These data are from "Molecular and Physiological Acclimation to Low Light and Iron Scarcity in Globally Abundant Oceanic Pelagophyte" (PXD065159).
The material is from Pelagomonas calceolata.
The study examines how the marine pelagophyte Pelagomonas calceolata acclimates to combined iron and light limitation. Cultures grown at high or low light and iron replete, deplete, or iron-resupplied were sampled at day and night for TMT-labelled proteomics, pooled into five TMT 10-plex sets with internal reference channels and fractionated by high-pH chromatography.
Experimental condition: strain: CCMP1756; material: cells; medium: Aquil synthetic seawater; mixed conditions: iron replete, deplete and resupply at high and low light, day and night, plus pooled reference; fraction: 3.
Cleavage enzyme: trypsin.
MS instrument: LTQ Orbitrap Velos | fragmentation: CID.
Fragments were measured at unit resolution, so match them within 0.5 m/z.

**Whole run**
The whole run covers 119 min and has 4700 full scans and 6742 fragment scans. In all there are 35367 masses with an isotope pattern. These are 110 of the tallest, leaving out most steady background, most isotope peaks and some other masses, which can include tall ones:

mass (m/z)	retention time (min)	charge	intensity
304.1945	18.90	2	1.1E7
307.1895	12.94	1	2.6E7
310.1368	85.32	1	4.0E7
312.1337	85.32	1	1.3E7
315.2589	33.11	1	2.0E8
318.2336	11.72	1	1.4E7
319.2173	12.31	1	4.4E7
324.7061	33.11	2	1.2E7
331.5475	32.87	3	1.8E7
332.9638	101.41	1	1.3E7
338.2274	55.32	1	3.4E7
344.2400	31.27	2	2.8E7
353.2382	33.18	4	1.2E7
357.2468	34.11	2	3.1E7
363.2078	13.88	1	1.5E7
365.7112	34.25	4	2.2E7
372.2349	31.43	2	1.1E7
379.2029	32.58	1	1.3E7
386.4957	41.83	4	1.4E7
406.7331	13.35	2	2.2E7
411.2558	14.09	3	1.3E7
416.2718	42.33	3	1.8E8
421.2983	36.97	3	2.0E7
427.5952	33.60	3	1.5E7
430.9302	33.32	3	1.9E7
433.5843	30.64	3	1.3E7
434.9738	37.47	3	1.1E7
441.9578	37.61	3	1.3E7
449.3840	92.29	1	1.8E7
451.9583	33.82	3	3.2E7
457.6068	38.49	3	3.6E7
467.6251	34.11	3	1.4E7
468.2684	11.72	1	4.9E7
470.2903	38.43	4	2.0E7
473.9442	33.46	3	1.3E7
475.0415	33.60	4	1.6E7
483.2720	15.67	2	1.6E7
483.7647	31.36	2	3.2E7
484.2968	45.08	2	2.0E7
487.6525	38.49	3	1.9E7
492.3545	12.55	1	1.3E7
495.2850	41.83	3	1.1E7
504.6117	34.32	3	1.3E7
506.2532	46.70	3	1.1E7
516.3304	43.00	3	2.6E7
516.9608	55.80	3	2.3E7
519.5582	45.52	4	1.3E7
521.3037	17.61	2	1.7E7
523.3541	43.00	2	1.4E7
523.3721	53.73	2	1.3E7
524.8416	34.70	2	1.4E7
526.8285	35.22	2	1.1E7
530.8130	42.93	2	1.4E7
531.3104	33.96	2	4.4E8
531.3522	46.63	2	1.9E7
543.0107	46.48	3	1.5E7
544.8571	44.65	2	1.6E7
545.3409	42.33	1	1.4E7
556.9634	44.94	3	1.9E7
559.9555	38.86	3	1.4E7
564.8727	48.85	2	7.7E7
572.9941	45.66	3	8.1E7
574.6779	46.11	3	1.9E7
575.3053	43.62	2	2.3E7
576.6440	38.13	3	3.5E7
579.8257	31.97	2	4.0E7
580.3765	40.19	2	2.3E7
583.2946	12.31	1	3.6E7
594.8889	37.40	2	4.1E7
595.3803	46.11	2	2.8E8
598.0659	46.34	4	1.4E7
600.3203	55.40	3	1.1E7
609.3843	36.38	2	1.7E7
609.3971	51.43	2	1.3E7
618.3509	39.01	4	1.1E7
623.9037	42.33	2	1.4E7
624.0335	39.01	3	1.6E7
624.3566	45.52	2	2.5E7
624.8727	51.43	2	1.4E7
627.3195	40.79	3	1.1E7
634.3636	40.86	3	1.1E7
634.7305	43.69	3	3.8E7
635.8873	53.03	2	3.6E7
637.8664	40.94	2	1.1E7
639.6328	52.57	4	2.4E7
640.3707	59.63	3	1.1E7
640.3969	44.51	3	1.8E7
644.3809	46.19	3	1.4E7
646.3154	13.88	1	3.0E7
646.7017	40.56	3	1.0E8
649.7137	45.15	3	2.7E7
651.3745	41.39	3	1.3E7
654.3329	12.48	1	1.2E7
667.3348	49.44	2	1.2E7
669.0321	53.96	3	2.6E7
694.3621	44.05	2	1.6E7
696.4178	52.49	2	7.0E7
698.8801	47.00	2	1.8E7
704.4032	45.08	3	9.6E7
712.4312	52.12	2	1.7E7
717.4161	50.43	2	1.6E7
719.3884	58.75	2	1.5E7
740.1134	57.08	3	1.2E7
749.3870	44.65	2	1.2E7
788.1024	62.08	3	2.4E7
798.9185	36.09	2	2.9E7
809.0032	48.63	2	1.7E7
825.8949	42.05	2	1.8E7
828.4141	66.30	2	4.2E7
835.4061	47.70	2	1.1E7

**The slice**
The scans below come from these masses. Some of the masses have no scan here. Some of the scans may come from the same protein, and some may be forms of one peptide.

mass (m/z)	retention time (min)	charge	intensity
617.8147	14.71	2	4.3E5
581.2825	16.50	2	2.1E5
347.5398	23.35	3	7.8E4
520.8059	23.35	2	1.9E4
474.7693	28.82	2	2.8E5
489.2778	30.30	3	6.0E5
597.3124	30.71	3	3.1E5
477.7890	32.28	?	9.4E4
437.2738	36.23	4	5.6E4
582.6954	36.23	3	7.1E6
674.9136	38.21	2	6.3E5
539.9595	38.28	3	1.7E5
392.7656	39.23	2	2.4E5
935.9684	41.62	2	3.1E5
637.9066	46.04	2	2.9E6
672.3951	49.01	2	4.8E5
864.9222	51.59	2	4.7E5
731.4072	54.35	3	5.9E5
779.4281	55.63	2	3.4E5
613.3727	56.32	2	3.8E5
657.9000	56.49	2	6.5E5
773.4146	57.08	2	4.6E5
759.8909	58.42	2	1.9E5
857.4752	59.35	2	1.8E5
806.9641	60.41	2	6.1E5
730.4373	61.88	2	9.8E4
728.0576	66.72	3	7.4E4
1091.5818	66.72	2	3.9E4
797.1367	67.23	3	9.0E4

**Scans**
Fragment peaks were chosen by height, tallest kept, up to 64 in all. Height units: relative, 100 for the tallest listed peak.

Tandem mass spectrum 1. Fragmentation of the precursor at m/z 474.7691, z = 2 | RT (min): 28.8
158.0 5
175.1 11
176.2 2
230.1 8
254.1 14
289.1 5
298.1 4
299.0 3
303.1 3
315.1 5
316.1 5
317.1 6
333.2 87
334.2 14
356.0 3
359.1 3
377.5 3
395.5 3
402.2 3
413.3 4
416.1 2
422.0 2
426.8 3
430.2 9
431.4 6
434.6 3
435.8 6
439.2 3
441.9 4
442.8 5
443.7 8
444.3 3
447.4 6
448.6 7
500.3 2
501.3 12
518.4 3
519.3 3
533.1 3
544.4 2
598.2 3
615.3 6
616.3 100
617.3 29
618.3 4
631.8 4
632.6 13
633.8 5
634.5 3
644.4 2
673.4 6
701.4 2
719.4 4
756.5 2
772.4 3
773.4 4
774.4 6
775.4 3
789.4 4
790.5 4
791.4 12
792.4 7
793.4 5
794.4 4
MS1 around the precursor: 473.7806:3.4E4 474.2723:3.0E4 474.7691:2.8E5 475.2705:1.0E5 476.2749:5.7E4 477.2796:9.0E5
Proposed peptide: [TMT6plex]-SLADGTR (0.99)
Protein: Ion transport domain-containing protein (PCAL00307_LOCUS9540, A0A7S3ZUE6)
What each peak is: 616.3 -> b4 | 333.2 -> y3 | 617.3 -> b4 M+1 | 501.3 -> b3 | 175.1 -> y1 | 430.2 -> b2 | 774.4 -> b6 | 673.4 -> b5 | 615.3 -> y6-NH3 | 289.1 -> a1 | 315.1 -> y3-H2O | 519.3 -> y5 | 402.2 -> a2 | 775.4 -> b6 M+1 | 598.2 -> b4-H2O | 756.5 -> b6-H2O

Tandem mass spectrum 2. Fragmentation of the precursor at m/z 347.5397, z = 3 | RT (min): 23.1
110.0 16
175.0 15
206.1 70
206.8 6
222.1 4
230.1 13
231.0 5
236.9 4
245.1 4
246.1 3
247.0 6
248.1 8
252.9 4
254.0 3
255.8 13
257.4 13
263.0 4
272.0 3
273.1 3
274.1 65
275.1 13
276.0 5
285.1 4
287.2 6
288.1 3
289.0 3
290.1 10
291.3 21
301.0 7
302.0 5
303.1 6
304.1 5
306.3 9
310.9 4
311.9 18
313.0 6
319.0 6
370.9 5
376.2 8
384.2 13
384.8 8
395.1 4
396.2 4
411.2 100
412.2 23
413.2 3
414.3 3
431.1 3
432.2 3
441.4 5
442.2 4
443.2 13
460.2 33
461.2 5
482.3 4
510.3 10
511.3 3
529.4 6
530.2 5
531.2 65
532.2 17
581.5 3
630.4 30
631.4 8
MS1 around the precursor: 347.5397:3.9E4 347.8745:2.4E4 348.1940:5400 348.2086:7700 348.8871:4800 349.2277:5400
Proposed peptide: [TMT6plex]-TEAVHVR (0.99)
Protein: RNA polymerase Rpb4/RPC9 core domain-containing protein (PECAL_1P15710, A0A8J2WQU9)
What each peak is: 411.2 -> y3 | 206.1 -> y3^2+ | 274.1 -> y2 | 531.2 -> b3 | 460.2 -> b2 | 630.4 -> b4 | 412.2 -> y3 M+1 | 291.3 -> y5^2+ | 532.2 -> b3 M+1 | 110.0 -> imm H | 175.0 -> y1 | 384.2 -> b5^2+ | 255.8 -> y4^2+ | 510.3 -> y4 | 631.4 -> b4 M+1 | 461.2 -> b2 M+1 | 511.3 -> y4 M+1 | 432.2 -> a2

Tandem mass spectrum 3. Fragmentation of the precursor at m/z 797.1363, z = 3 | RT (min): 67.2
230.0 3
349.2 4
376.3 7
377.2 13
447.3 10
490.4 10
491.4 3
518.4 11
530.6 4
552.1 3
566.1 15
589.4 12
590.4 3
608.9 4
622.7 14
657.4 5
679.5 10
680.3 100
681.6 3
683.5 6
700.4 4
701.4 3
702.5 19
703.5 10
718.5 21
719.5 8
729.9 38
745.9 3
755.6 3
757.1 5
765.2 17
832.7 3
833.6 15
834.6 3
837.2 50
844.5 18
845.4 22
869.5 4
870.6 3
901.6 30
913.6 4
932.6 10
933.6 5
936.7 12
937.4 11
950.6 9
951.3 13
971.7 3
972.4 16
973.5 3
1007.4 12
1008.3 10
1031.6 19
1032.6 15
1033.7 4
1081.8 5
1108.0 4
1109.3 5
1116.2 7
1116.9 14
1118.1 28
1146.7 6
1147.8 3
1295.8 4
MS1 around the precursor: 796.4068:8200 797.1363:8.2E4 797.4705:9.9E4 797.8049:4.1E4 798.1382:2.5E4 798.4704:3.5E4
Proposed peptide: [TMT6plex]-FLPDK[TMT6plex]AIDVVDEAAAK[TMT6plex] (0.99)
Protein: Clp R domain-containing protein (PCAL00307_LOCUS13117, A0A7S4E8Z3)
What each peak is: 680.3 -> b8^2+ | 729.9 -> b9^2+ | 718.5 -> y5 | 1031.6 -> y8 | 702.5 -> b4 | 844.5 -> y12^2+ | 972.4 -> b14^2+ | 833.6 -> y6 | 1032.6 -> y8 M+1 | 566.1 -> b6^2+ | 622.7 -> b7^2+ | 377.2 -> b1 | 936.7 -> b13^2+ | 589.4 -> y4 | 1007.4 -> y15^2+ or b15^2+ | 518.4 -> y3 | 447.3 -> y2 | 490.4 -> b2 | 932.6 -> y7 | 703.5 -> b4 M+1 | 950.6 -> y14^2+ | 719.5 -> y5 M+1 | 376.3 -> y1 | 1146.7 -> y9 | 933.6 -> y7 M+1 | 349.2 -> a1 | 700.4 -> y5-H2O | 491.4 -> b2 M+1 | 834.6 -> y6 M+1 | 1147.8 -> y9 M+1 | 590.4 -> y4 M+1

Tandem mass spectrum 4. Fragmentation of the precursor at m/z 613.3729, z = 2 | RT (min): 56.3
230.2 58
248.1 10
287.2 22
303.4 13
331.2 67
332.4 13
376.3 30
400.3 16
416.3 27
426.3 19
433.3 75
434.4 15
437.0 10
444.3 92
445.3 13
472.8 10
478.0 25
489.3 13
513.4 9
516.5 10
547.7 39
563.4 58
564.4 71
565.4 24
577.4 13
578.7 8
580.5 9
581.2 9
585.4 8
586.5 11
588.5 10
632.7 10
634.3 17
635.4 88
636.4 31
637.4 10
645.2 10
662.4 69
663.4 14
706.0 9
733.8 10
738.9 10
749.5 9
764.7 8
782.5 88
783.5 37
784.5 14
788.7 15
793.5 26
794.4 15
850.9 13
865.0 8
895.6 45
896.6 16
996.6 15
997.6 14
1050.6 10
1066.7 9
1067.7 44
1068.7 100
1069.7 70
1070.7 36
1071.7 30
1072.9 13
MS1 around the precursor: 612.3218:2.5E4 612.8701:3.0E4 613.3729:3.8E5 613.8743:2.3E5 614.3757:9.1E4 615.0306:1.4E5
Proposed peptide: [TMT6plex]-TLFAMGK[TMT6plex] (0.95)
Protein: Signal recognition particle subunit SRP72 (PCAL00307_LOCUS12808, A0A7S3ZXQ6)
What each peak is: 444.3 -> b2 | 635.4 -> y4 | 782.5 -> y5 | 433.3 -> y2 | 564.4 -> y3 | 662.4 -> b4 | 331.2 -> b1 | 563.4 -> a3 | 895.6 -> y6 | 783.5 -> y5 M+1 | 636.4 -> y4 M+1 | 376.3 -> y1 | 416.3 -> a2 or y2-NH3 | 793.5 -> b5 | 565.4 -> y3 M+1 | 426.3 -> b2-H2O | 896.6 -> y6 M+1 | 794.4 -> b5 M+1 | 434.4 -> y2 M+1 | 663.4 -> b4 M+1 | 303.4 -> a1 | 445.3 -> b2 M+1

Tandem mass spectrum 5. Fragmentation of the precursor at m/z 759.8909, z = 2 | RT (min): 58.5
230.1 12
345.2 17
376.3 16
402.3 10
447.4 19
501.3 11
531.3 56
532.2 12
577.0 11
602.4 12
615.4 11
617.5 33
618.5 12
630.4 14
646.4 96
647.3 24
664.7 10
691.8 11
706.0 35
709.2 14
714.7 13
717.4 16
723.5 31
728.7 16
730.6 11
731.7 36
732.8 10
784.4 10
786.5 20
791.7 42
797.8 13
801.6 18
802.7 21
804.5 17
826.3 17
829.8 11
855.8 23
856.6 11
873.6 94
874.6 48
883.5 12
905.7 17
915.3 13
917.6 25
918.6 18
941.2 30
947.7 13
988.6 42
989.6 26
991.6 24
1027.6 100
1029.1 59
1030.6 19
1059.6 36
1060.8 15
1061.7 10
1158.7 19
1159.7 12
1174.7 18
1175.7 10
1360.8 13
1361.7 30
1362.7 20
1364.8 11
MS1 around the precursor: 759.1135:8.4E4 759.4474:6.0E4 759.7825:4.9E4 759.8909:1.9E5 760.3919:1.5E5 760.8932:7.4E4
Proposed peptide: [TMT6plex]-DADDASLLQWR (0.99)
Protein: Uncharacterized protein (PECAL_3P28280, A0A8J2SIM1)
What each peak is: 646.4 -> b4 | 873.6 -> y7 | 531.3 -> b3 | 874.6 -> y7 M+1 | 988.6 -> y8 | 989.6 -> y8 M+1 | 917.6 -> b7 | 647.3 -> b4 M+1 | 802.7 -> y6 | 786.5 -> b6-H2O | 1158.7 -> b9 | 1030.6 -> b8 | 1174.7 -> y10 | 918.6 -> b7 M+1 | 804.5 -> b6 | 345.2 -> b1 | 717.4 -> b5 | 1159.7 -> b9 M+1 | 532.2 -> b3 M+1 | 602.4 -> y4 | 1175.7 -> y10 M+1

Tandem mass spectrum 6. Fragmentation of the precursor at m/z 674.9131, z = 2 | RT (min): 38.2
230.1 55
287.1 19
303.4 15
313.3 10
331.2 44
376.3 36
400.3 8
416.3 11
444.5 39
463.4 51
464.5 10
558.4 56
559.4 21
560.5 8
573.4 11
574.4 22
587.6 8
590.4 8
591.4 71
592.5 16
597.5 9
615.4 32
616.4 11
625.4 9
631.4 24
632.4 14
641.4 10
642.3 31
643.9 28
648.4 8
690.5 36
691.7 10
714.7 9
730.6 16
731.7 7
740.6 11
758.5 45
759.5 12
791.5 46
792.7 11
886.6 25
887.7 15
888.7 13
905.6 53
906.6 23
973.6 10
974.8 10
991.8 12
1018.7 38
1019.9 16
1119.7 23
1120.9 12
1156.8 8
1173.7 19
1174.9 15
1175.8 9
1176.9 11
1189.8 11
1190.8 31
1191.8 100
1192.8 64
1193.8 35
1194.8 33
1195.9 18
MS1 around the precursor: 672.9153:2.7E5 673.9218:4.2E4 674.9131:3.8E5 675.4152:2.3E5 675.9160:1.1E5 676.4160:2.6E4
Proposed peptide: [TMT6plex]-TLNTVQSK[TMT6plex] (0.99)
Protein: Uncharacterized protein (PECAL_3P28280, A0A8J2SIM1)
What each peak is: 591.4 -> y3 | 558.4 -> b3 | 905.6 -> y6 | 463.4 -> y2 | 791.5 -> y5 | 758.5 -> b5 | 331.2 -> b1 | 444.5 -> b2 | 1018.7 -> y7 | 690.5 -> y4 | 376.3 -> y1 | 886.6 -> b6 | 906.6 -> y6 M+1 | 574.4 -> y3-NH3 | 559.4 -> b3 M+1 | 592.5 -> y3 M+1 | 1019.9 -> y7 M+1 | 887.7 -> b6 M+1 | 303.4 -> a1 | 759.5 -> b5 M+1 | 740.6 -> b5-H2O | 573.4 -> y3-H2O | 792.7 -> y5 M+1 | 416.3 -> a2 | 973.6 -> b7 | 641.4 -> b4-H2O | 464.5 -> y2 M+1 | 691.7 -> y4 M+1

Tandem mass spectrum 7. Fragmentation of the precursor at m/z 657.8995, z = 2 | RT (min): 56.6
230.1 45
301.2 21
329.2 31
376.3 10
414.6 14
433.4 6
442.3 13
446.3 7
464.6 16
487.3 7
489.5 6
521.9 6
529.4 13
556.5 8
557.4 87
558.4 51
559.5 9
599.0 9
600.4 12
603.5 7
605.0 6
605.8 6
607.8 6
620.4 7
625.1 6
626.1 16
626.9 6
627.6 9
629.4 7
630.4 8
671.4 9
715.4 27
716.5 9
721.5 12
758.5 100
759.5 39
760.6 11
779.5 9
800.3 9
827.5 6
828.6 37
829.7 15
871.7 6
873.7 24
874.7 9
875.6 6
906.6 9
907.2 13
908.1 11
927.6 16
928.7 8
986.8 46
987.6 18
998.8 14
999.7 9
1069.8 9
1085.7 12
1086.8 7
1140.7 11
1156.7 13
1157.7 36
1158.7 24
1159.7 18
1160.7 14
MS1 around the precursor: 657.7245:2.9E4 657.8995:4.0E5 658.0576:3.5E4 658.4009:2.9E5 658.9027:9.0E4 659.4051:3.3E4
Proposed peptide: [TMT6plex]-VLDSALVAAAR (0.99)
Protein: Clp R domain-containing protein (PCAL00307_LOCUS13117, A0A7S4E8Z3)
What each peak is: 758.5 -> y8 | 557.4 -> b3 | 986.8 -> y10 | 759.5 -> y8 M+1 | 828.6 -> b6 | 329.2 -> b1 | 715.4 -> b5 | 927.6 -> b7 | 829.7 -> b6 M+1 | 998.8 -> b8 | 442.3 -> b2 | 529.4 -> a3 | 600.4 -> y6 | 1140.7 -> b10 | 1069.8 -> b9 | 999.7 -> b8 M+1 | 671.4 -> y7 | 716.5 -> b5 M+1 | 928.7 -> b7 M+1 | 487.3 -> y5

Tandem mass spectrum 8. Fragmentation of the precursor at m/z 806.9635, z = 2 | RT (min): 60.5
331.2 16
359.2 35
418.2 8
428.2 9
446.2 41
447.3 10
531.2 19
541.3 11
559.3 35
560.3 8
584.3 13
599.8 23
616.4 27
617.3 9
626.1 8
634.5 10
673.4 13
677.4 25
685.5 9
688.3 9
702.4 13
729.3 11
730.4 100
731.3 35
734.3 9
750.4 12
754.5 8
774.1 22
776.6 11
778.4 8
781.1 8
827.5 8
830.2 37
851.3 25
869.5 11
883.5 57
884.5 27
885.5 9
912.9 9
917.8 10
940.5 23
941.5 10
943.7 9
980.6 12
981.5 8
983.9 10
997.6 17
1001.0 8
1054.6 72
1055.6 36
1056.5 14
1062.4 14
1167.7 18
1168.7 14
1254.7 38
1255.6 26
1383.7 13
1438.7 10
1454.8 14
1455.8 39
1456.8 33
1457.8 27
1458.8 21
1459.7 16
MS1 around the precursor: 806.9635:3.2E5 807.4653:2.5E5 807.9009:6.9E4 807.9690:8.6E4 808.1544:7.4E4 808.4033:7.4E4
Proposed peptide: [TMT6plex]-ESIGNPLNLTLGR (0.99)
Protein: DM10 domain-containing protein (PECAL_4P24260, A0A8J2SX88)
What each peak is: 730.4 -> b5 | 1054.6 -> y10 | 883.5 -> y8 | 446.2 -> y4 or b2 | 1254.7 -> y12 | 1055.6 -> y10 M+1 | 559.3 -> y5 or b3 | 731.3 -> b5 M+1 | 359.2 -> b1 | 616.4 -> b4 | 884.5 -> y8 M+1 | 1255.6 -> y12 M+1 | 940.5 -> b7 | 531.2 -> a3 | 1167.7 -> y11 or b9 | 997.6 -> y9 | 331.2 -> a1 | 584.3 -> y11^2+ | 673.4 -> y6 | 702.4 -> a5 | 980.6 -> y9-NH3 | 541.3 -> b3-H2O or y5-H2O | 1438.7 -> b12 | 941.5 -> b7 M+1 | 617.3 -> b4 M+1 | 428.2 -> b2-H2O | 981.5 -> y9-NH3 M+1 | 827.5 -> b6 | 418.2 -> a2

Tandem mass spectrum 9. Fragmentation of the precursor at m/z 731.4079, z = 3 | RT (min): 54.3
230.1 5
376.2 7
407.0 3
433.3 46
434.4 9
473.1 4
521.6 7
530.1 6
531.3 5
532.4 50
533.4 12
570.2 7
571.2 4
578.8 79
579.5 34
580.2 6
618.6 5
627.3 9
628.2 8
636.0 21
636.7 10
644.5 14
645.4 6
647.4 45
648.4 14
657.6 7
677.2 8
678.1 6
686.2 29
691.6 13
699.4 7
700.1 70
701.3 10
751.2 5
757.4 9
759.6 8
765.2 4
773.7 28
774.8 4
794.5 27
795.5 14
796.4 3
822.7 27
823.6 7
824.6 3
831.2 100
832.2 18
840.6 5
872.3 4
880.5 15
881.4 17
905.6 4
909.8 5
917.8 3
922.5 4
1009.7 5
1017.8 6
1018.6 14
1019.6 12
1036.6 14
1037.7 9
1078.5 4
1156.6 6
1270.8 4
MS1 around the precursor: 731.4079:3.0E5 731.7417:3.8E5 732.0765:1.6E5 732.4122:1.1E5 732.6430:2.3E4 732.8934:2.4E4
Proposed peptide: [TMT6plex]-LREVLSNDNQFDVGK[TMT6plex] (0.99)
Protein: Uncharacterized protein (PECAL_2P26930, A0A8J2X0P6)
What each peak is: 831.2 -> b12^2+ | 578.8 -> b8^2+ | 700.1 -> b10^2+ | 532.4 -> y3 | 433.3 -> y2 | 647.4 -> y4 | 773.7 -> b11^2+ | 794.5 -> y5 | 636.0 -> b9^2+ | 880.5 -> b13^2+ | 1036.6 -> y7 | 1018.6 -> y7-H2O | 648.4 -> y4 M+1 | 795.5 -> y5 M+1 | 533.4 -> y3 M+1 | 627.3 -> b9-H2O^2+ or b9-NH3^2+ | 434.4 -> y2 M+1 | 1037.7 -> y7 M+1 | 376.2 -> y1 | 521.6 -> b7^2+ | 1156.6 -> b8 | 840.6 -> b5 | 922.5 -> y6 | 1270.8 -> b9 | 905.6 -> y6-NH3

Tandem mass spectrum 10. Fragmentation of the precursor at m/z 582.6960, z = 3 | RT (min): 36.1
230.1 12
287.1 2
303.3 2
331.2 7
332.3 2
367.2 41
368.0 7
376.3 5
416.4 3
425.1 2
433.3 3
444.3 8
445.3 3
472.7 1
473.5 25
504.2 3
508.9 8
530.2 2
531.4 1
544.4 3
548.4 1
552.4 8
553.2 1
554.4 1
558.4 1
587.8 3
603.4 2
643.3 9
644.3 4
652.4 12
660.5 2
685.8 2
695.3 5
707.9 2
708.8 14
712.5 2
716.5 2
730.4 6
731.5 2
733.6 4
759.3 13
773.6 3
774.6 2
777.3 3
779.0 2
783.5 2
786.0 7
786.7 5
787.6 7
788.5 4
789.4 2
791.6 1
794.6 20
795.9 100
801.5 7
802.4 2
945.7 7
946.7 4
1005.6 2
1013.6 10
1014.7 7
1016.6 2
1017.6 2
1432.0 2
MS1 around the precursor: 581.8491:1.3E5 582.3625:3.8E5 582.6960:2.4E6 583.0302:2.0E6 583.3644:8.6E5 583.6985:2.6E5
Proposed peptide: [TMT6plex]-TIQASAPDK[TMT6plex]K[TMT6plex] (0.99)
Protein: Serine hydroxymethyltransferase (PECAL_5P21750, A0A8J2X2G0)
What each peak is: 367.2 -> y2^2+ | 473.5 -> y4^2+ | 708.8 -> y9^2+ | 1013.6 -> b8 | 643.3 -> b4 | 552.4 -> y6^2+ | 444.3 -> b2 | 508.9 -> y5^2+ | 945.7 -> y4 | 331.2 -> b1 | 1014.7 -> b8 M+1 | 801.5 -> b6 | 730.4 -> b5 | 376.3 -> y1 | 644.3 -> b4 M+1 | 946.7 -> y4 M+1 | 733.6 -> y2 | 544.4 -> a3 | 587.8 -> y7^2+ | 783.5 -> b6-H2O | 802.4 -> b6 M+1 | 731.5 -> b5 M+1 | 1016.6 -> y5

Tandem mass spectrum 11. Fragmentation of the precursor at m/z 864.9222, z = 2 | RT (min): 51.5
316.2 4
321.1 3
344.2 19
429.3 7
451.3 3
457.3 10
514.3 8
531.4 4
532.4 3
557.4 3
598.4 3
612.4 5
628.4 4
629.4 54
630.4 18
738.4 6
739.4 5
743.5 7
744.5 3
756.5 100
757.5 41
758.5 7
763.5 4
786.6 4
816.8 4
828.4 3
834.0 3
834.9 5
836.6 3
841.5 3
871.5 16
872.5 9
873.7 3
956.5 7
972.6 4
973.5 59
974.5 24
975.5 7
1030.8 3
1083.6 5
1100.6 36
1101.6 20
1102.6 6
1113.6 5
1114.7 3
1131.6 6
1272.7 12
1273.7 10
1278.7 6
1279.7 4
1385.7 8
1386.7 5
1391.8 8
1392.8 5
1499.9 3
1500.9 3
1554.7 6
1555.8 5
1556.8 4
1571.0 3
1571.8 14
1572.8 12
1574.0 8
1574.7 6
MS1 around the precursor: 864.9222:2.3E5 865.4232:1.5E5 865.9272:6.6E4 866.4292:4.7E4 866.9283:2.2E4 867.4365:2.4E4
Proposed peptide: [TMT6plex]-NLGDNDDGTFIYR (0.99)
Protein: Uncharacterized protein (PCAL00307_LOCUS6256, A0A7S3ZQM7)
What each peak is: 756.5 -> y6 | 973.5 -> b7 | 629.4 -> b4 | 757.5 -> y6 M+1 | 1100.6 -> y9 | 974.5 -> b7 M+1 | 1101.6 -> y9 M+1 | 344.2 -> b1 | 630.4 -> b4 M+1 | 871.5 -> y7 | 1272.7 -> y11 | 457.3 -> b2 | 1273.7 -> y11 M+1 | 872.5 -> y7 M+1 | 1391.8 -> b11 | 514.3 -> b3 | 1385.7 -> y12 | 743.5 -> b5 | 956.5 -> b7-NH3 | 429.3 -> a2 | 1554.7 -> b12 | 1278.7 -> b10 | 738.4 -> y6-H2O | 1131.6 -> b9 | 1555.8 -> b12 M+1 | 1113.6 -> b9-H2O | 1083.6 -> y9-NH3 | 612.4 -> b4-NH3 | 1386.7 -> y12 M+1 | 1392.8 -> b11 M+1 | 316.2 -> a1 | 1279.7 -> b10 M+1 | 744.5 -> b5 M+1 | 598.4 -> y4 | 1114.7 -> b9-H2O M+1 | 841.5 -> b6-NH3 | 451.3 -> y3

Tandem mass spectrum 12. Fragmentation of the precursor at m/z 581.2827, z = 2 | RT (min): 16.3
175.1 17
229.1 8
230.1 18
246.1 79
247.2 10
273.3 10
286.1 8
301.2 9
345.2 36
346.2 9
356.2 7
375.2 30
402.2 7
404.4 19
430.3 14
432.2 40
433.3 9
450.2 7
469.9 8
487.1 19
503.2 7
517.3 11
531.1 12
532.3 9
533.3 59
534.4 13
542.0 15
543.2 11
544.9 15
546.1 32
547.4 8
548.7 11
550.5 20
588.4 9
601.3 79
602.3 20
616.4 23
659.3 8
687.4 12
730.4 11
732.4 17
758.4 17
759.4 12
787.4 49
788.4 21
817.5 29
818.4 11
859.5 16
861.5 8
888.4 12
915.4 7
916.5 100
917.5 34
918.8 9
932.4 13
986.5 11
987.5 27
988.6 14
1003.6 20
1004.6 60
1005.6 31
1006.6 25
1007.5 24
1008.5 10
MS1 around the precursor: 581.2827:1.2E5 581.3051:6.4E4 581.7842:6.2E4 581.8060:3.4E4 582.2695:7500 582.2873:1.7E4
Proposed peptide: [TMT6plex]-DSEPEEAR (0.99)
Protein: RNA polymerase Rpb4/RPC9 core domain-containing protein (PECAL_1P15710, A0A8J2WQU9)
What each peak is: 916.5 -> b6 | 246.1 -> y2 | 601.3 -> y5 | 533.3 -> a3 | 787.4 -> b5 | 432.2 -> b2 | 345.2 -> b1 | 917.5 -> b6 M+1 | 375.2 -> y3 | 817.5 -> y7 | 987.5 -> b7 | 788.4 -> b5 M+1 | 602.3 -> y5 M+1 | 175.1 -> y1 | 988.6 -> b7 M+1 | 888.4 -> a6 | 818.4 -> y7 M+1 | 543.2 -> b3-H2O | 730.4 -> y6 | 433.3 -> b2 M+1 | 301.2 -> y5^2+

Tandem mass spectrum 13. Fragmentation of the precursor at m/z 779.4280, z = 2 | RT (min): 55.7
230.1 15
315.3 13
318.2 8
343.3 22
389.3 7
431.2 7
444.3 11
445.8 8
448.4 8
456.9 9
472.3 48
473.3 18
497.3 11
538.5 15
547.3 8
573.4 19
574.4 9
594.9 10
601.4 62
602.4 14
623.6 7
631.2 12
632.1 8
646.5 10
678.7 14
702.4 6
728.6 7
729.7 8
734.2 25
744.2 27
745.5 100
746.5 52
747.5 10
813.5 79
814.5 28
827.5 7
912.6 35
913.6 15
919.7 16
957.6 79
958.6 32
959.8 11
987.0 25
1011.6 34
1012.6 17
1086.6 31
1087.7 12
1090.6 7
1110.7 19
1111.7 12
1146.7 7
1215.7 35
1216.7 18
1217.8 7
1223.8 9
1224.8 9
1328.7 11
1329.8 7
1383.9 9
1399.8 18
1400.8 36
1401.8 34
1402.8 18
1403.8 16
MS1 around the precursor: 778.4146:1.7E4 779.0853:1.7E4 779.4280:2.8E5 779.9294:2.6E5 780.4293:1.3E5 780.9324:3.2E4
Proposed peptide: [TMT6plex]-IEEPDVVVLC[Carbamidomethyl]R (0.99)
Protein: V-type proton ATPase subunit E (PECAL_3P11590, A0A8J2SEB7)
What each peak is: 745.5 -> y6 | 813.5 -> b5 | 957.6 -> y8 | 601.4 -> b3 | 746.5 -> y6 M+1 | 472.3 -> b2 | 1215.7 -> y10 | 912.6 -> b6 | 1011.6 -> b7 | 958.6 -> y8 M+1 | 1086.6 -> y9 | 814.5 -> b5 M+1 | 343.3 -> b1 | 573.4 -> a3 | 1110.7 -> b8 | 1216.7 -> y10 M+1 | 473.3 -> b2 M+1 | 1012.6 -> b7 M+1 | 913.6 -> b6 M+1 | 602.4 -> b3 M+1 | 315.3 -> a1 | 1087.7 -> y9 M+1 | 1111.7 -> b8 M+1 | 444.3 -> a2 | 646.5 -> y5 | 1223.8 -> b9 | 1383.9 -> b10 | 1224.8 -> b9 M+1 | 448.4 -> y3 | 318.2 -> y2-NH3 | 547.3 -> y4 | 431.2 -> y3-NH3 | 728.6 -> y6-NH3

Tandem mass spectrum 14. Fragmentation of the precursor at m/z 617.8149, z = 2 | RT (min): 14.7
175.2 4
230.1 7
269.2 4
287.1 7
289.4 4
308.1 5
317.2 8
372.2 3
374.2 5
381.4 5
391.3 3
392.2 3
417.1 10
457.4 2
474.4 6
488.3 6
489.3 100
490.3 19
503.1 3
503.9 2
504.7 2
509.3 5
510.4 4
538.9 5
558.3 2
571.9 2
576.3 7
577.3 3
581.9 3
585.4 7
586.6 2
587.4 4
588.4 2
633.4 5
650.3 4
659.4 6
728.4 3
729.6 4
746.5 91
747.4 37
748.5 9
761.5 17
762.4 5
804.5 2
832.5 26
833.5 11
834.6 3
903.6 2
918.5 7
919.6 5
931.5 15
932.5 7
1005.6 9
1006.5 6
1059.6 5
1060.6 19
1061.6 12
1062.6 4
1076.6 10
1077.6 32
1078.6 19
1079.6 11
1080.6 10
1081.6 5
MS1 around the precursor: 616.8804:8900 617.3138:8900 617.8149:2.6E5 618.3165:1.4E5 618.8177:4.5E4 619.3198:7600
Proposed peptide: [TMT6plex]-SGDSGQAVER (0.99)
Protein: Signal recognition particle subunit SRP72 (PCAL00307_LOCUS12808, A0A7S3ZXQ6)
What each peak is: 489.3 -> b3 | 746.5 -> y7 | 747.4 -> y7 M+1 | 832.5 -> b7 | 1060.6 -> b9 | 490.3 -> b3 M+1 | 761.5 -> b6 | 931.5 -> b8 | 1061.6 -> b9 M+1 | 833.5 -> b7 M+1 | 317.2 -> b1 | 576.3 -> b4 | 585.4 -> y5-NH3 | 918.5 -> y9 | 932.5 -> b8 M+1 | 287.1 -> y2-NH3 | 474.4 -> y4 | 659.4 -> y6 | 762.4 -> b6 M+1 | 374.2 -> b2 | 633.4 -> b5 | 919.6 -> y9 M+1 | 289.4 -> a1 | 175.2 -> y1 | 577.3 -> b4 M+1 | 728.4 -> y7-H2O | 558.3 -> b4-H2O | 457.4 -> y4-NH3

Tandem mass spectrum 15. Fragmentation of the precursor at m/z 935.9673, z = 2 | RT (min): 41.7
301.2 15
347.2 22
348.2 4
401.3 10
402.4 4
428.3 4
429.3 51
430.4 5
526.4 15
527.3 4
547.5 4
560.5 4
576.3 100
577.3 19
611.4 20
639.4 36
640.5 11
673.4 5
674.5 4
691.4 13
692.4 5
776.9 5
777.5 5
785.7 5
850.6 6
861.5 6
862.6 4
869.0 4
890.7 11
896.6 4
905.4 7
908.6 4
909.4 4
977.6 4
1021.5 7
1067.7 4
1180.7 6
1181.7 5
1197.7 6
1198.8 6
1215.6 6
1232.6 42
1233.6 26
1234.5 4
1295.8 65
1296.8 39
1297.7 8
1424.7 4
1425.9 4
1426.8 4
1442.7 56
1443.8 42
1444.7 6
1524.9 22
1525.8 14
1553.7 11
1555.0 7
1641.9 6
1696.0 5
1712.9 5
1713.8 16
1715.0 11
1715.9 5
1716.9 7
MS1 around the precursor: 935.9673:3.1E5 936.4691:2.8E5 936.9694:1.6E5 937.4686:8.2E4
Proposed peptide: [TMT6plex]-AQPLPNC[Carbamidomethyl]GIDGGDATR (0.99)
Protein: Coenzyme Q-binding protein COQ10 START domain-containing protein (PECAL_3P11650, A0A8J2SPJ9)
What each peak is: 576.3 -> y6 | 1295.8 -> b10 | 1442.7 -> y14 | 429.3 -> b2 | 1232.6 -> y12 | 1443.8 -> y14 M+1 | 1296.8 -> b10 M+1 | 639.4 -> b4 | 1233.6 -> y12 M+1 | 1524.9 -> b13 | 347.2 -> y3 | 611.4 -> a4 | 577.3 -> y6 M+1 | 526.4 -> b3 | 301.2 -> b1 | 1525.8 -> b13 M+1 | 691.4 -> y7 | 640.5 -> b4 M+1 | 1553.7 -> y15-NH3 | 401.3 -> a2 | 1021.5 -> y10 | 1180.7 -> b9 | 850.6 -> b6 | 861.5 -> y9 | 1215.6 -> y12-NH3 | 1181.7 -> b9 M+1 | 692.4 -> y7 M+1 | 430.4 -> b2 M+1 | 1067.7 -> b8 | 1424.7 -> y14-H2O | 862.6 -> y9 M+1 | 527.3 -> b3 M+1 | 1425.9 -> y14-H2O M+1

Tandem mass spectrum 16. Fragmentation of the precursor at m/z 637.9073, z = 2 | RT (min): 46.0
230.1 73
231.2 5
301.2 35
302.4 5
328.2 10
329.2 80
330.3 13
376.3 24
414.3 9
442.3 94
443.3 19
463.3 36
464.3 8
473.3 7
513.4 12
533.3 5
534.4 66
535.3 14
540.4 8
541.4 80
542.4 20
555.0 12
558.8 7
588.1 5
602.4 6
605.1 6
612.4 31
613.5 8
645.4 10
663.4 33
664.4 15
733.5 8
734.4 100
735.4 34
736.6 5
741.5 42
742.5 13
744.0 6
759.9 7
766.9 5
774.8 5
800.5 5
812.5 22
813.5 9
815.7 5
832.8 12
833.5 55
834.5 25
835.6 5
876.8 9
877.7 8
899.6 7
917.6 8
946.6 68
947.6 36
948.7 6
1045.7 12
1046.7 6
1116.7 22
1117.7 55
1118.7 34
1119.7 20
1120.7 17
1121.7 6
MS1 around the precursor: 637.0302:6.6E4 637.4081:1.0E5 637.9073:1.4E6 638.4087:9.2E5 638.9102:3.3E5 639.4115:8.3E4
Proposed peptide: [TMT6plex]-VLVAEASK[TMT6plex] (0.99)
Protein: Uncharacterized protein (PECAL_2P16660, A0A8J2WHH5)
What each peak is: 734.4 -> y5 | 442.3 -> b2 | 541.4 -> b3 | 329.2 -> b1 | 946.6 -> y7 | 534.4 -> y3 | 833.5 -> y6 | 741.5 -> b5 | 947.6 -> y7 M+1 | 463.3 -> y2 | 301.2 -> a1 | 735.4 -> y5 M+1 | 663.4 -> y4 | 612.4 -> b4 | 834.5 -> y6 M+1 | 376.3 -> y1 | 812.5 -> b6 | 542.4 -> b3 M+1 | 443.3 -> b2 M+1 | 664.4 -> y4 M+1 | 535.3 -> y3 M+1 | 742.5 -> b5 M+1 | 513.4 -> a3 | 645.4 -> y4-H2O | 813.5 -> b6 M+1 | 414.3 -> a2 | 464.3 -> y2 M+1 | 613.5 -> b4 M+1 | 899.6 -> b7

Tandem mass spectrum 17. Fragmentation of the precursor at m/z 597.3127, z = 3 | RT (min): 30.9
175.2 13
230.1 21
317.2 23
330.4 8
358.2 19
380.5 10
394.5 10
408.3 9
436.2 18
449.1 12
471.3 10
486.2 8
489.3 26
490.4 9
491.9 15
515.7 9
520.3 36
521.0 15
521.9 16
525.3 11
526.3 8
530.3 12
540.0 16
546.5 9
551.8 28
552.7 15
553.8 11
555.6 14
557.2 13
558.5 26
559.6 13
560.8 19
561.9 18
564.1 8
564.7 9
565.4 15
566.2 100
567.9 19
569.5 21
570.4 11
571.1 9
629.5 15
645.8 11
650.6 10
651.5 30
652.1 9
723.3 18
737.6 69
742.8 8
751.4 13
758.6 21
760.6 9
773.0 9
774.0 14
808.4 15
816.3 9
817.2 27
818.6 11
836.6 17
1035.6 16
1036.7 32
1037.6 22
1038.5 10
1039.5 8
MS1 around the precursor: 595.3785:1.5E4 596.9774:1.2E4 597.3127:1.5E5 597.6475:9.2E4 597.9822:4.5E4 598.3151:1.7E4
Proposed peptide: [TMT6plex]-K[TMT6plex]AEHDFDGDAAR (0.70)
Protein: Uncharacterized protein (PECAL_5P15240, A0A8J2SU26), if the peptide is right
What each peak is: 737.6 -> b9^2+ | 520.3 -> b5^2+ | 651.5 -> b7^2+ | 489.3 -> y5 | 317.2 -> y3 | 808.4 -> b11^2+ | 175.2 -> y1 | 751.4 -> y7 | 394.5 -> b3^2+ | 490.4 -> y5 M+1 | 773.0 -> b10^2+

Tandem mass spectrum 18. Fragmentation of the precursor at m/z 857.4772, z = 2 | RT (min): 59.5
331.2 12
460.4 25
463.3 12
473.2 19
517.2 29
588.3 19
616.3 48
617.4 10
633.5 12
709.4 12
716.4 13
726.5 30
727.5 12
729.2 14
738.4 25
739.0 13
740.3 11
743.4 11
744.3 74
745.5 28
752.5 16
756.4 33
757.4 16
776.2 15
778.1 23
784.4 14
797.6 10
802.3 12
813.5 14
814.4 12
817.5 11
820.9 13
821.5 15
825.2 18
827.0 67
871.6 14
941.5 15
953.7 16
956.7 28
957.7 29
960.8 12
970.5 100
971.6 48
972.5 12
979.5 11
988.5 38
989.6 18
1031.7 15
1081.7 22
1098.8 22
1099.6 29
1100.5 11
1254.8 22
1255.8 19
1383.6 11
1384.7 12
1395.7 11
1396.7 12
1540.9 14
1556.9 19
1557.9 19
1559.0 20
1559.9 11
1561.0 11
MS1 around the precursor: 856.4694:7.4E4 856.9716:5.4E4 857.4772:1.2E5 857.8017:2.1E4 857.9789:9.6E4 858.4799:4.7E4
Proposed peptide: [TMT6plex]-TEGVQPFPNLLNR (0.99)
Protein: DM10 domain-containing protein (PECAL_4P24260, A0A8J2SX88)
What each peak is: 970.5 -> y8 | 744.3 -> b5 | 616.3 -> b4 | 971.6 -> y8 M+1 | 988.5 -> b7 | 726.5 -> y6 | 517.2 -> b3 | 745.5 -> b5 M+1 | 460.4 -> b2 | 588.3 -> a4 | 989.6 -> b7 M+1 | 813.5 -> a6 | 716.4 -> a5 | 727.5 -> y6 M+1 | 331.2 -> b1 | 709.4 -> y6-NH3 | 1383.6 -> y12 | 617.4 -> b4 M+1

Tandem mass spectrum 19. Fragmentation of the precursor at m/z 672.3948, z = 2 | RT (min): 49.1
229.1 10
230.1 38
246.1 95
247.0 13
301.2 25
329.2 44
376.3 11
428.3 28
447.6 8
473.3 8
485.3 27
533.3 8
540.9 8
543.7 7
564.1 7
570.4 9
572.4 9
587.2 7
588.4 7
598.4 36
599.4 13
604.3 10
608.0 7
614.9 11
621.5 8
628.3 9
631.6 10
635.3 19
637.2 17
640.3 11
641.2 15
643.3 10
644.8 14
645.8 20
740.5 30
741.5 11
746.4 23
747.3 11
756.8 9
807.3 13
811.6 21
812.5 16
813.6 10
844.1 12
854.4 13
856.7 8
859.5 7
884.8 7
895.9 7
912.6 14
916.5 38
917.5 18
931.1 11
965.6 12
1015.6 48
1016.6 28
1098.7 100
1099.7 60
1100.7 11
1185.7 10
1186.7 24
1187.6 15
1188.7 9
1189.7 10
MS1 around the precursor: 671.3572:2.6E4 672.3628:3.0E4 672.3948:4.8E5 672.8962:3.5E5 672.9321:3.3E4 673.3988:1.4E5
Proposed peptide: [TMT6plex]-VVGLAAATADAR (0.99)
Protein: Uncharacterized protein (PECAL_3P28280, A0A8J2SIM1)
What each peak is: 1098.7 -> b10 | 246.1 -> y2 | 1099.7 -> b10 M+1 | 1015.6 -> y11 | 329.2 -> b1 | 916.5 -> y10 | 598.4 -> b4 | 740.5 -> b6 | 1016.6 -> y11 M+1 | 428.3 -> b2 | 485.3 -> b3 | 301.2 -> a1 | 746.4 -> y8 | 811.6 -> b7 | 917.5 -> y10 M+1 | 912.6 -> b8 | 599.4 -> b4 M+1 | 965.6 -> b9-H2O | 741.5 -> b6 M+1 | 747.3 -> y8 M+1 | 604.3 -> y6 | 570.4 -> a4 | 533.3 -> y5 | 884.8 -> a8 | 859.5 -> y9 | 587.2 -> y6-NH3

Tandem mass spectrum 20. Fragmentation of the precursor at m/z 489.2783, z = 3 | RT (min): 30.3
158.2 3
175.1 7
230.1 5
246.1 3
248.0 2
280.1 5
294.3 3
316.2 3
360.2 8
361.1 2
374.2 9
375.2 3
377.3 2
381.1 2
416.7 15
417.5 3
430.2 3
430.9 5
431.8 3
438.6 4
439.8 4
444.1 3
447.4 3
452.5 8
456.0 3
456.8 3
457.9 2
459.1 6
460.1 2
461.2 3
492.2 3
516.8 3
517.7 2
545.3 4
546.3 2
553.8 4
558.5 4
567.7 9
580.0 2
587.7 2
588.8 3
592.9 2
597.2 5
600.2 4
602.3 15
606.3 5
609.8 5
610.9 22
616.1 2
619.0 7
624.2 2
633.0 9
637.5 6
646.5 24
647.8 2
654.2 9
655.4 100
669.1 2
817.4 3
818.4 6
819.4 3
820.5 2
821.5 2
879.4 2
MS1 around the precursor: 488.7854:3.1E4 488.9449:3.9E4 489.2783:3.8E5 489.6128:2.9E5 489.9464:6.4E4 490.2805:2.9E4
Proposed peptide: [TMT6plex]-K[TMT6plex]C[Carbamidomethyl]IDGTSAR (0.99)
Protein: Uncharacterized protein (PECAL_2P16660, A0A8J2WHH5)
What each peak is: 646.5 -> b8^2+ | 610.9 -> b7^2+ | 602.3 -> b7-NH3^2+ or b7-H2O^2+ | 567.7 -> b6^2+ | 374.2 -> b2^2+ | 360.2 -> y7^2+ | 175.1 -> y1 | 606.3 -> y6 | 516.8 -> b5^2+ | 879.4 -> y8

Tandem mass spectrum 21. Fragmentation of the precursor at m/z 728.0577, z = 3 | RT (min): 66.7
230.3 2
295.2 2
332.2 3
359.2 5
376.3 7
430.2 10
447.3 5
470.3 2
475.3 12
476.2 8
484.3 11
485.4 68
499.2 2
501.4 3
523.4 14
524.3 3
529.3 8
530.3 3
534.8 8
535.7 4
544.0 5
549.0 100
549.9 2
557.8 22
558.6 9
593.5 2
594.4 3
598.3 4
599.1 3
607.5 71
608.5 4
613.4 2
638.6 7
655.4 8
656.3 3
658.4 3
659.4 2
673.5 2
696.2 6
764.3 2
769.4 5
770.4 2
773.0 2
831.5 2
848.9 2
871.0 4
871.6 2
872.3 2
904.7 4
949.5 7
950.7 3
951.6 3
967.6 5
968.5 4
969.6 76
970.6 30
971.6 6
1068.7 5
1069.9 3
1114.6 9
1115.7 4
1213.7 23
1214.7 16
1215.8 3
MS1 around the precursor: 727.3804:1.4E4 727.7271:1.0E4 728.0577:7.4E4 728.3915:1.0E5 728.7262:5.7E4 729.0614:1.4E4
Proposed peptide: [TMT6plex]-GPDGVGGPTFVPFSDFK[TMT6plex] (0.99)
Protein: NADH:ubiquinone oxidoreductase intermediate-associated protein 30 domain-containing protein (PCAL00307_LOCUS454, A0A7S3ZJC0)
What each peak is: 549.0 -> b10-H2O^2+ | 969.6 -> y6 | 607.5 -> b11^2+ | 485.4 -> y6^2+ | 970.6 -> y6 M+1 | 1213.7 -> b11 | 557.8 -> b10^2+ | 1214.7 -> b11 M+1 | 523.4 -> y2 | 475.3 -> b9-H2O^2+ | 484.3 -> b9^2+ | 1114.6 -> b10 | 534.8 -> y7^2+ | 655.4 -> b5 | 949.5 -> b9-H2O | 638.6 -> y3 | 376.3 -> y1 | 967.6 -> b9 | 1068.7 -> y7 | 769.4 -> b7 | 1115.7 -> b10 M+1 | 950.7 -> b9-H2O M+1 | 656.3 -> b5 M+1 | 524.3 -> y2 M+1 | 770.4 -> b7 M+1 | 499.2 -> b3 | 773.0 -> b14^2+

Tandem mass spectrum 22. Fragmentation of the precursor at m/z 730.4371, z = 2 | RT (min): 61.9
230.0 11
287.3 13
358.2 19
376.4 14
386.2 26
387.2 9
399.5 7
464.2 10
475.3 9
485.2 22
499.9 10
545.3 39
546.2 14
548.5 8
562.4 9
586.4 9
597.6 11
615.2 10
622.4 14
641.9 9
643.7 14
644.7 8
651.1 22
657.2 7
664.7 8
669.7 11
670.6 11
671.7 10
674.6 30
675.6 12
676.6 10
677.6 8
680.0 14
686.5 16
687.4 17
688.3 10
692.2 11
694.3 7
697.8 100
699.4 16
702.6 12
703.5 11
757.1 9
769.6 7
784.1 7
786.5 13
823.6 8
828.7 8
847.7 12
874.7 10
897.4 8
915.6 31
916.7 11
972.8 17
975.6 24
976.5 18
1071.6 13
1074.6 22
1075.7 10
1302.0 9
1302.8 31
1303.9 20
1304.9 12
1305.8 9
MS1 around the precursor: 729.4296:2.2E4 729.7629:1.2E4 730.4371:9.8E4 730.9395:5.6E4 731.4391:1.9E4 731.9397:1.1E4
Proposed peptide: [TMT6plex]-GVVTTVEGVLTR (0.99)
Protein: Zinc finger ZPR1-type domain-containing protein (PECAL_3P03180, A0A8J2SEB5)
What each peak is: 545.3 -> y5 | 915.6 -> b7 | 386.2 -> b2 | 975.6 -> y9 | 1074.6 -> y10 | 485.2 -> b3 | 358.2 -> a2 | 976.5 -> y9 M+1 | 687.4 -> b5 | 546.2 -> y5 M+1 | 1071.6 -> b9 | 786.5 -> b6 | 287.3 -> b1 | 916.7 -> b7 M+1 | 1075.7 -> y10 M+1 | 688.3 -> b5 M+1 | 387.2 -> b2 M+1 | 586.4 -> b4 | 897.4 -> b7-H2O

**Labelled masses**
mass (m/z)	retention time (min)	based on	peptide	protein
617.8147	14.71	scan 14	[TMT6plex]-SGDSGQAVER	Signal recognition particle subunit SRP72 (A0A7S3ZXQ6)
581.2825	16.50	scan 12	[TMT6plex]-DSEPEEAR	RNA polymerase Rpb4/RPC9 core domain-containing protein (A0A8J2WQU9)
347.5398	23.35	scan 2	[TMT6plex]-TEAVHVR	RNA polymerase Rpb4/RPC9 core domain-containing protein (A0A8J2WQU9)
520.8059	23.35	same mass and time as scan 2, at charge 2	[TMT6plex]-TEAVHVR	RNA polymerase Rpb4/RPC9 core domain-containing protein (A0A8J2WQU9)
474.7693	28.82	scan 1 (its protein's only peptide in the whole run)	[TMT6plex]-SLADGTR	Ion transport domain-containing protein (A0A7S3ZUE6) (rests on one peptide)
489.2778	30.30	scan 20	[TMT6plex]-K[TMT6plex]C[Carbamidomethyl]IDGTSAR	Uncharacterized protein (A0A8J2WHH5)
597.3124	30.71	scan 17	[TMT6plex]-K[TMT6plex]AEHDFDGDAAR (uncertain)	Uncharacterized protein (A0A8J2SU26), if the peptide is right
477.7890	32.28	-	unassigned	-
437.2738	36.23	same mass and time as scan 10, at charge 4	[TMT6plex]-TIQASAPDK[TMT6plex]K[TMT6plex]	Serine hydroxymethyltransferase (A0A8J2X2G0)
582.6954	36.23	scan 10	[TMT6plex]-TIQASAPDK[TMT6plex]K[TMT6plex]	Serine hydroxymethyltransferase (A0A8J2X2G0)
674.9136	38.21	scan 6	[TMT6plex]-TLNTVQSK[TMT6plex]	Uncharacterized protein (A0A8J2SIM1)
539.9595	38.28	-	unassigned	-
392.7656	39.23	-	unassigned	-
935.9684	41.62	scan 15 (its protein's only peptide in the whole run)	[TMT6plex]-AQPLPNC[Carbamidomethyl]GIDGGDATR	Coenzyme Q-binding protein COQ10 START domain-containing protein (A0A8J2SPJ9) (rests on one peptide)
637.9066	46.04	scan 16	[TMT6plex]-VLVAEASK[TMT6plex]	Uncharacterized protein (A0A8J2WHH5)
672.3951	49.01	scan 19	[TMT6plex]-VVGLAAATADAR	Uncharacterized protein (A0A8J2SIM1)
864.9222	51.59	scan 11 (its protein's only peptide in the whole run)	[TMT6plex]-NLGDNDDGTFIYR	Uncharacterized protein (A0A7S3ZQM7) (rests on one peptide)
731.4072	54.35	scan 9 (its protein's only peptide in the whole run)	[TMT6plex]-LREVLSNDNQFDVGK[TMT6plex]	Uncharacterized protein (A0A8J2X0P6) (rests on one peptide)
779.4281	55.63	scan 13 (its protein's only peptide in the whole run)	[TMT6plex]-IEEPDVVVLC[Carbamidomethyl]R	V-type proton ATPase subunit E (A0A8J2SEB7) (rests on one peptide)
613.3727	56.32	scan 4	[TMT6plex]-TLFAMGK[TMT6plex]	Signal recognition particle subunit SRP72 (A0A7S3ZXQ6)
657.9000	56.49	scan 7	[TMT6plex]-VLDSALVAAAR	Clp R domain-containing protein (A0A7S4E8Z3)
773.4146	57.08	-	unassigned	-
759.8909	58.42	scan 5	[TMT6plex]-DADDASLLQWR	Uncharacterized protein (A0A8J2SIM1)
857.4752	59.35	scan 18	[TMT6plex]-TEGVQPFPNLLNR	DM10 domain-containing protein (A0A8J2SX88)
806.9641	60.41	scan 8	[TMT6plex]-ESIGNPLNLTLGR	DM10 domain-containing protein (A0A8J2SX88)
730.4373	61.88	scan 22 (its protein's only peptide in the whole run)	[TMT6plex]-GVVTTVEGVLTR	Zinc finger ZPR1-type domain-containing protein (A0A8J2SEB5) (rests on one peptide)
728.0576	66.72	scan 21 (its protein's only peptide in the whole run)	[TMT6plex]-GPDGVGGPTFVPFSDFK[TMT6plex]	NADH:ubiquinone oxidoreductase intermediate-associated protein 30 domain-containing protein (A0A7S3ZJC0) (rests on one peptide)
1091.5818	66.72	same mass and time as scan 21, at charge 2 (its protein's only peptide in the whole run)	[TMT6plex]-GPDGVGGPTFVPFSDFK[TMT6plex]	NADH:ubiquinone oxidoreductase intermediate-associated protein 30 domain-containing protein (A0A7S3ZJC0) (rests on one peptide)
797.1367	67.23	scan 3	[TMT6plex]-FLPDK[TMT6plex]AIDVVDEAAAK[TMT6plex]	Clp R domain-containing protein (A0A7S4E8Z3)

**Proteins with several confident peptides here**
- Scans 2 and 12: 2 peptides of RNA polymerase Rpb4/RPC9 core domain-containing protein (PECAL_1P15710, A0A8J2WQU9). These scans cover residues 73-79 and 110-117 of its 144 residues.
- Scans 3 and 7: 2 peptides of Clp R domain-containing protein (PCAL00307_LOCUS13117, A0A7S4E8Z3). These scans cover residues 420-430 and 440-455 of its 1003 residues.
- Scans 4 and 14: 2 peptides of Signal recognition particle subunit SRP72 (PCAL00307_LOCUS12808, A0A7S3ZXQ6). These scans cover residues 232-241 and 306-312 of its 684 residues.
- Scans 5, 6 and 19: 3 peptides of Uncharacterized protein (PECAL_3P28280, A0A8J2SIM1). These scans cover residues 528-535, 996-1006 and 1555-1566 of its 2211 residues.
- Scans 8 and 18: 2 peptides of DM10 domain-containing protein (PECAL_4P24260, A0A8J2SX88). These scans cover residues 17-29 and 259-271 of its 914 residues.
- Scans 16 and 20: 2 peptides of Uncharacterized protein (PECAL_2P16660, A0A8J2WHH5). These scans cover residues 165-173 and 204-211 of its 211 residues.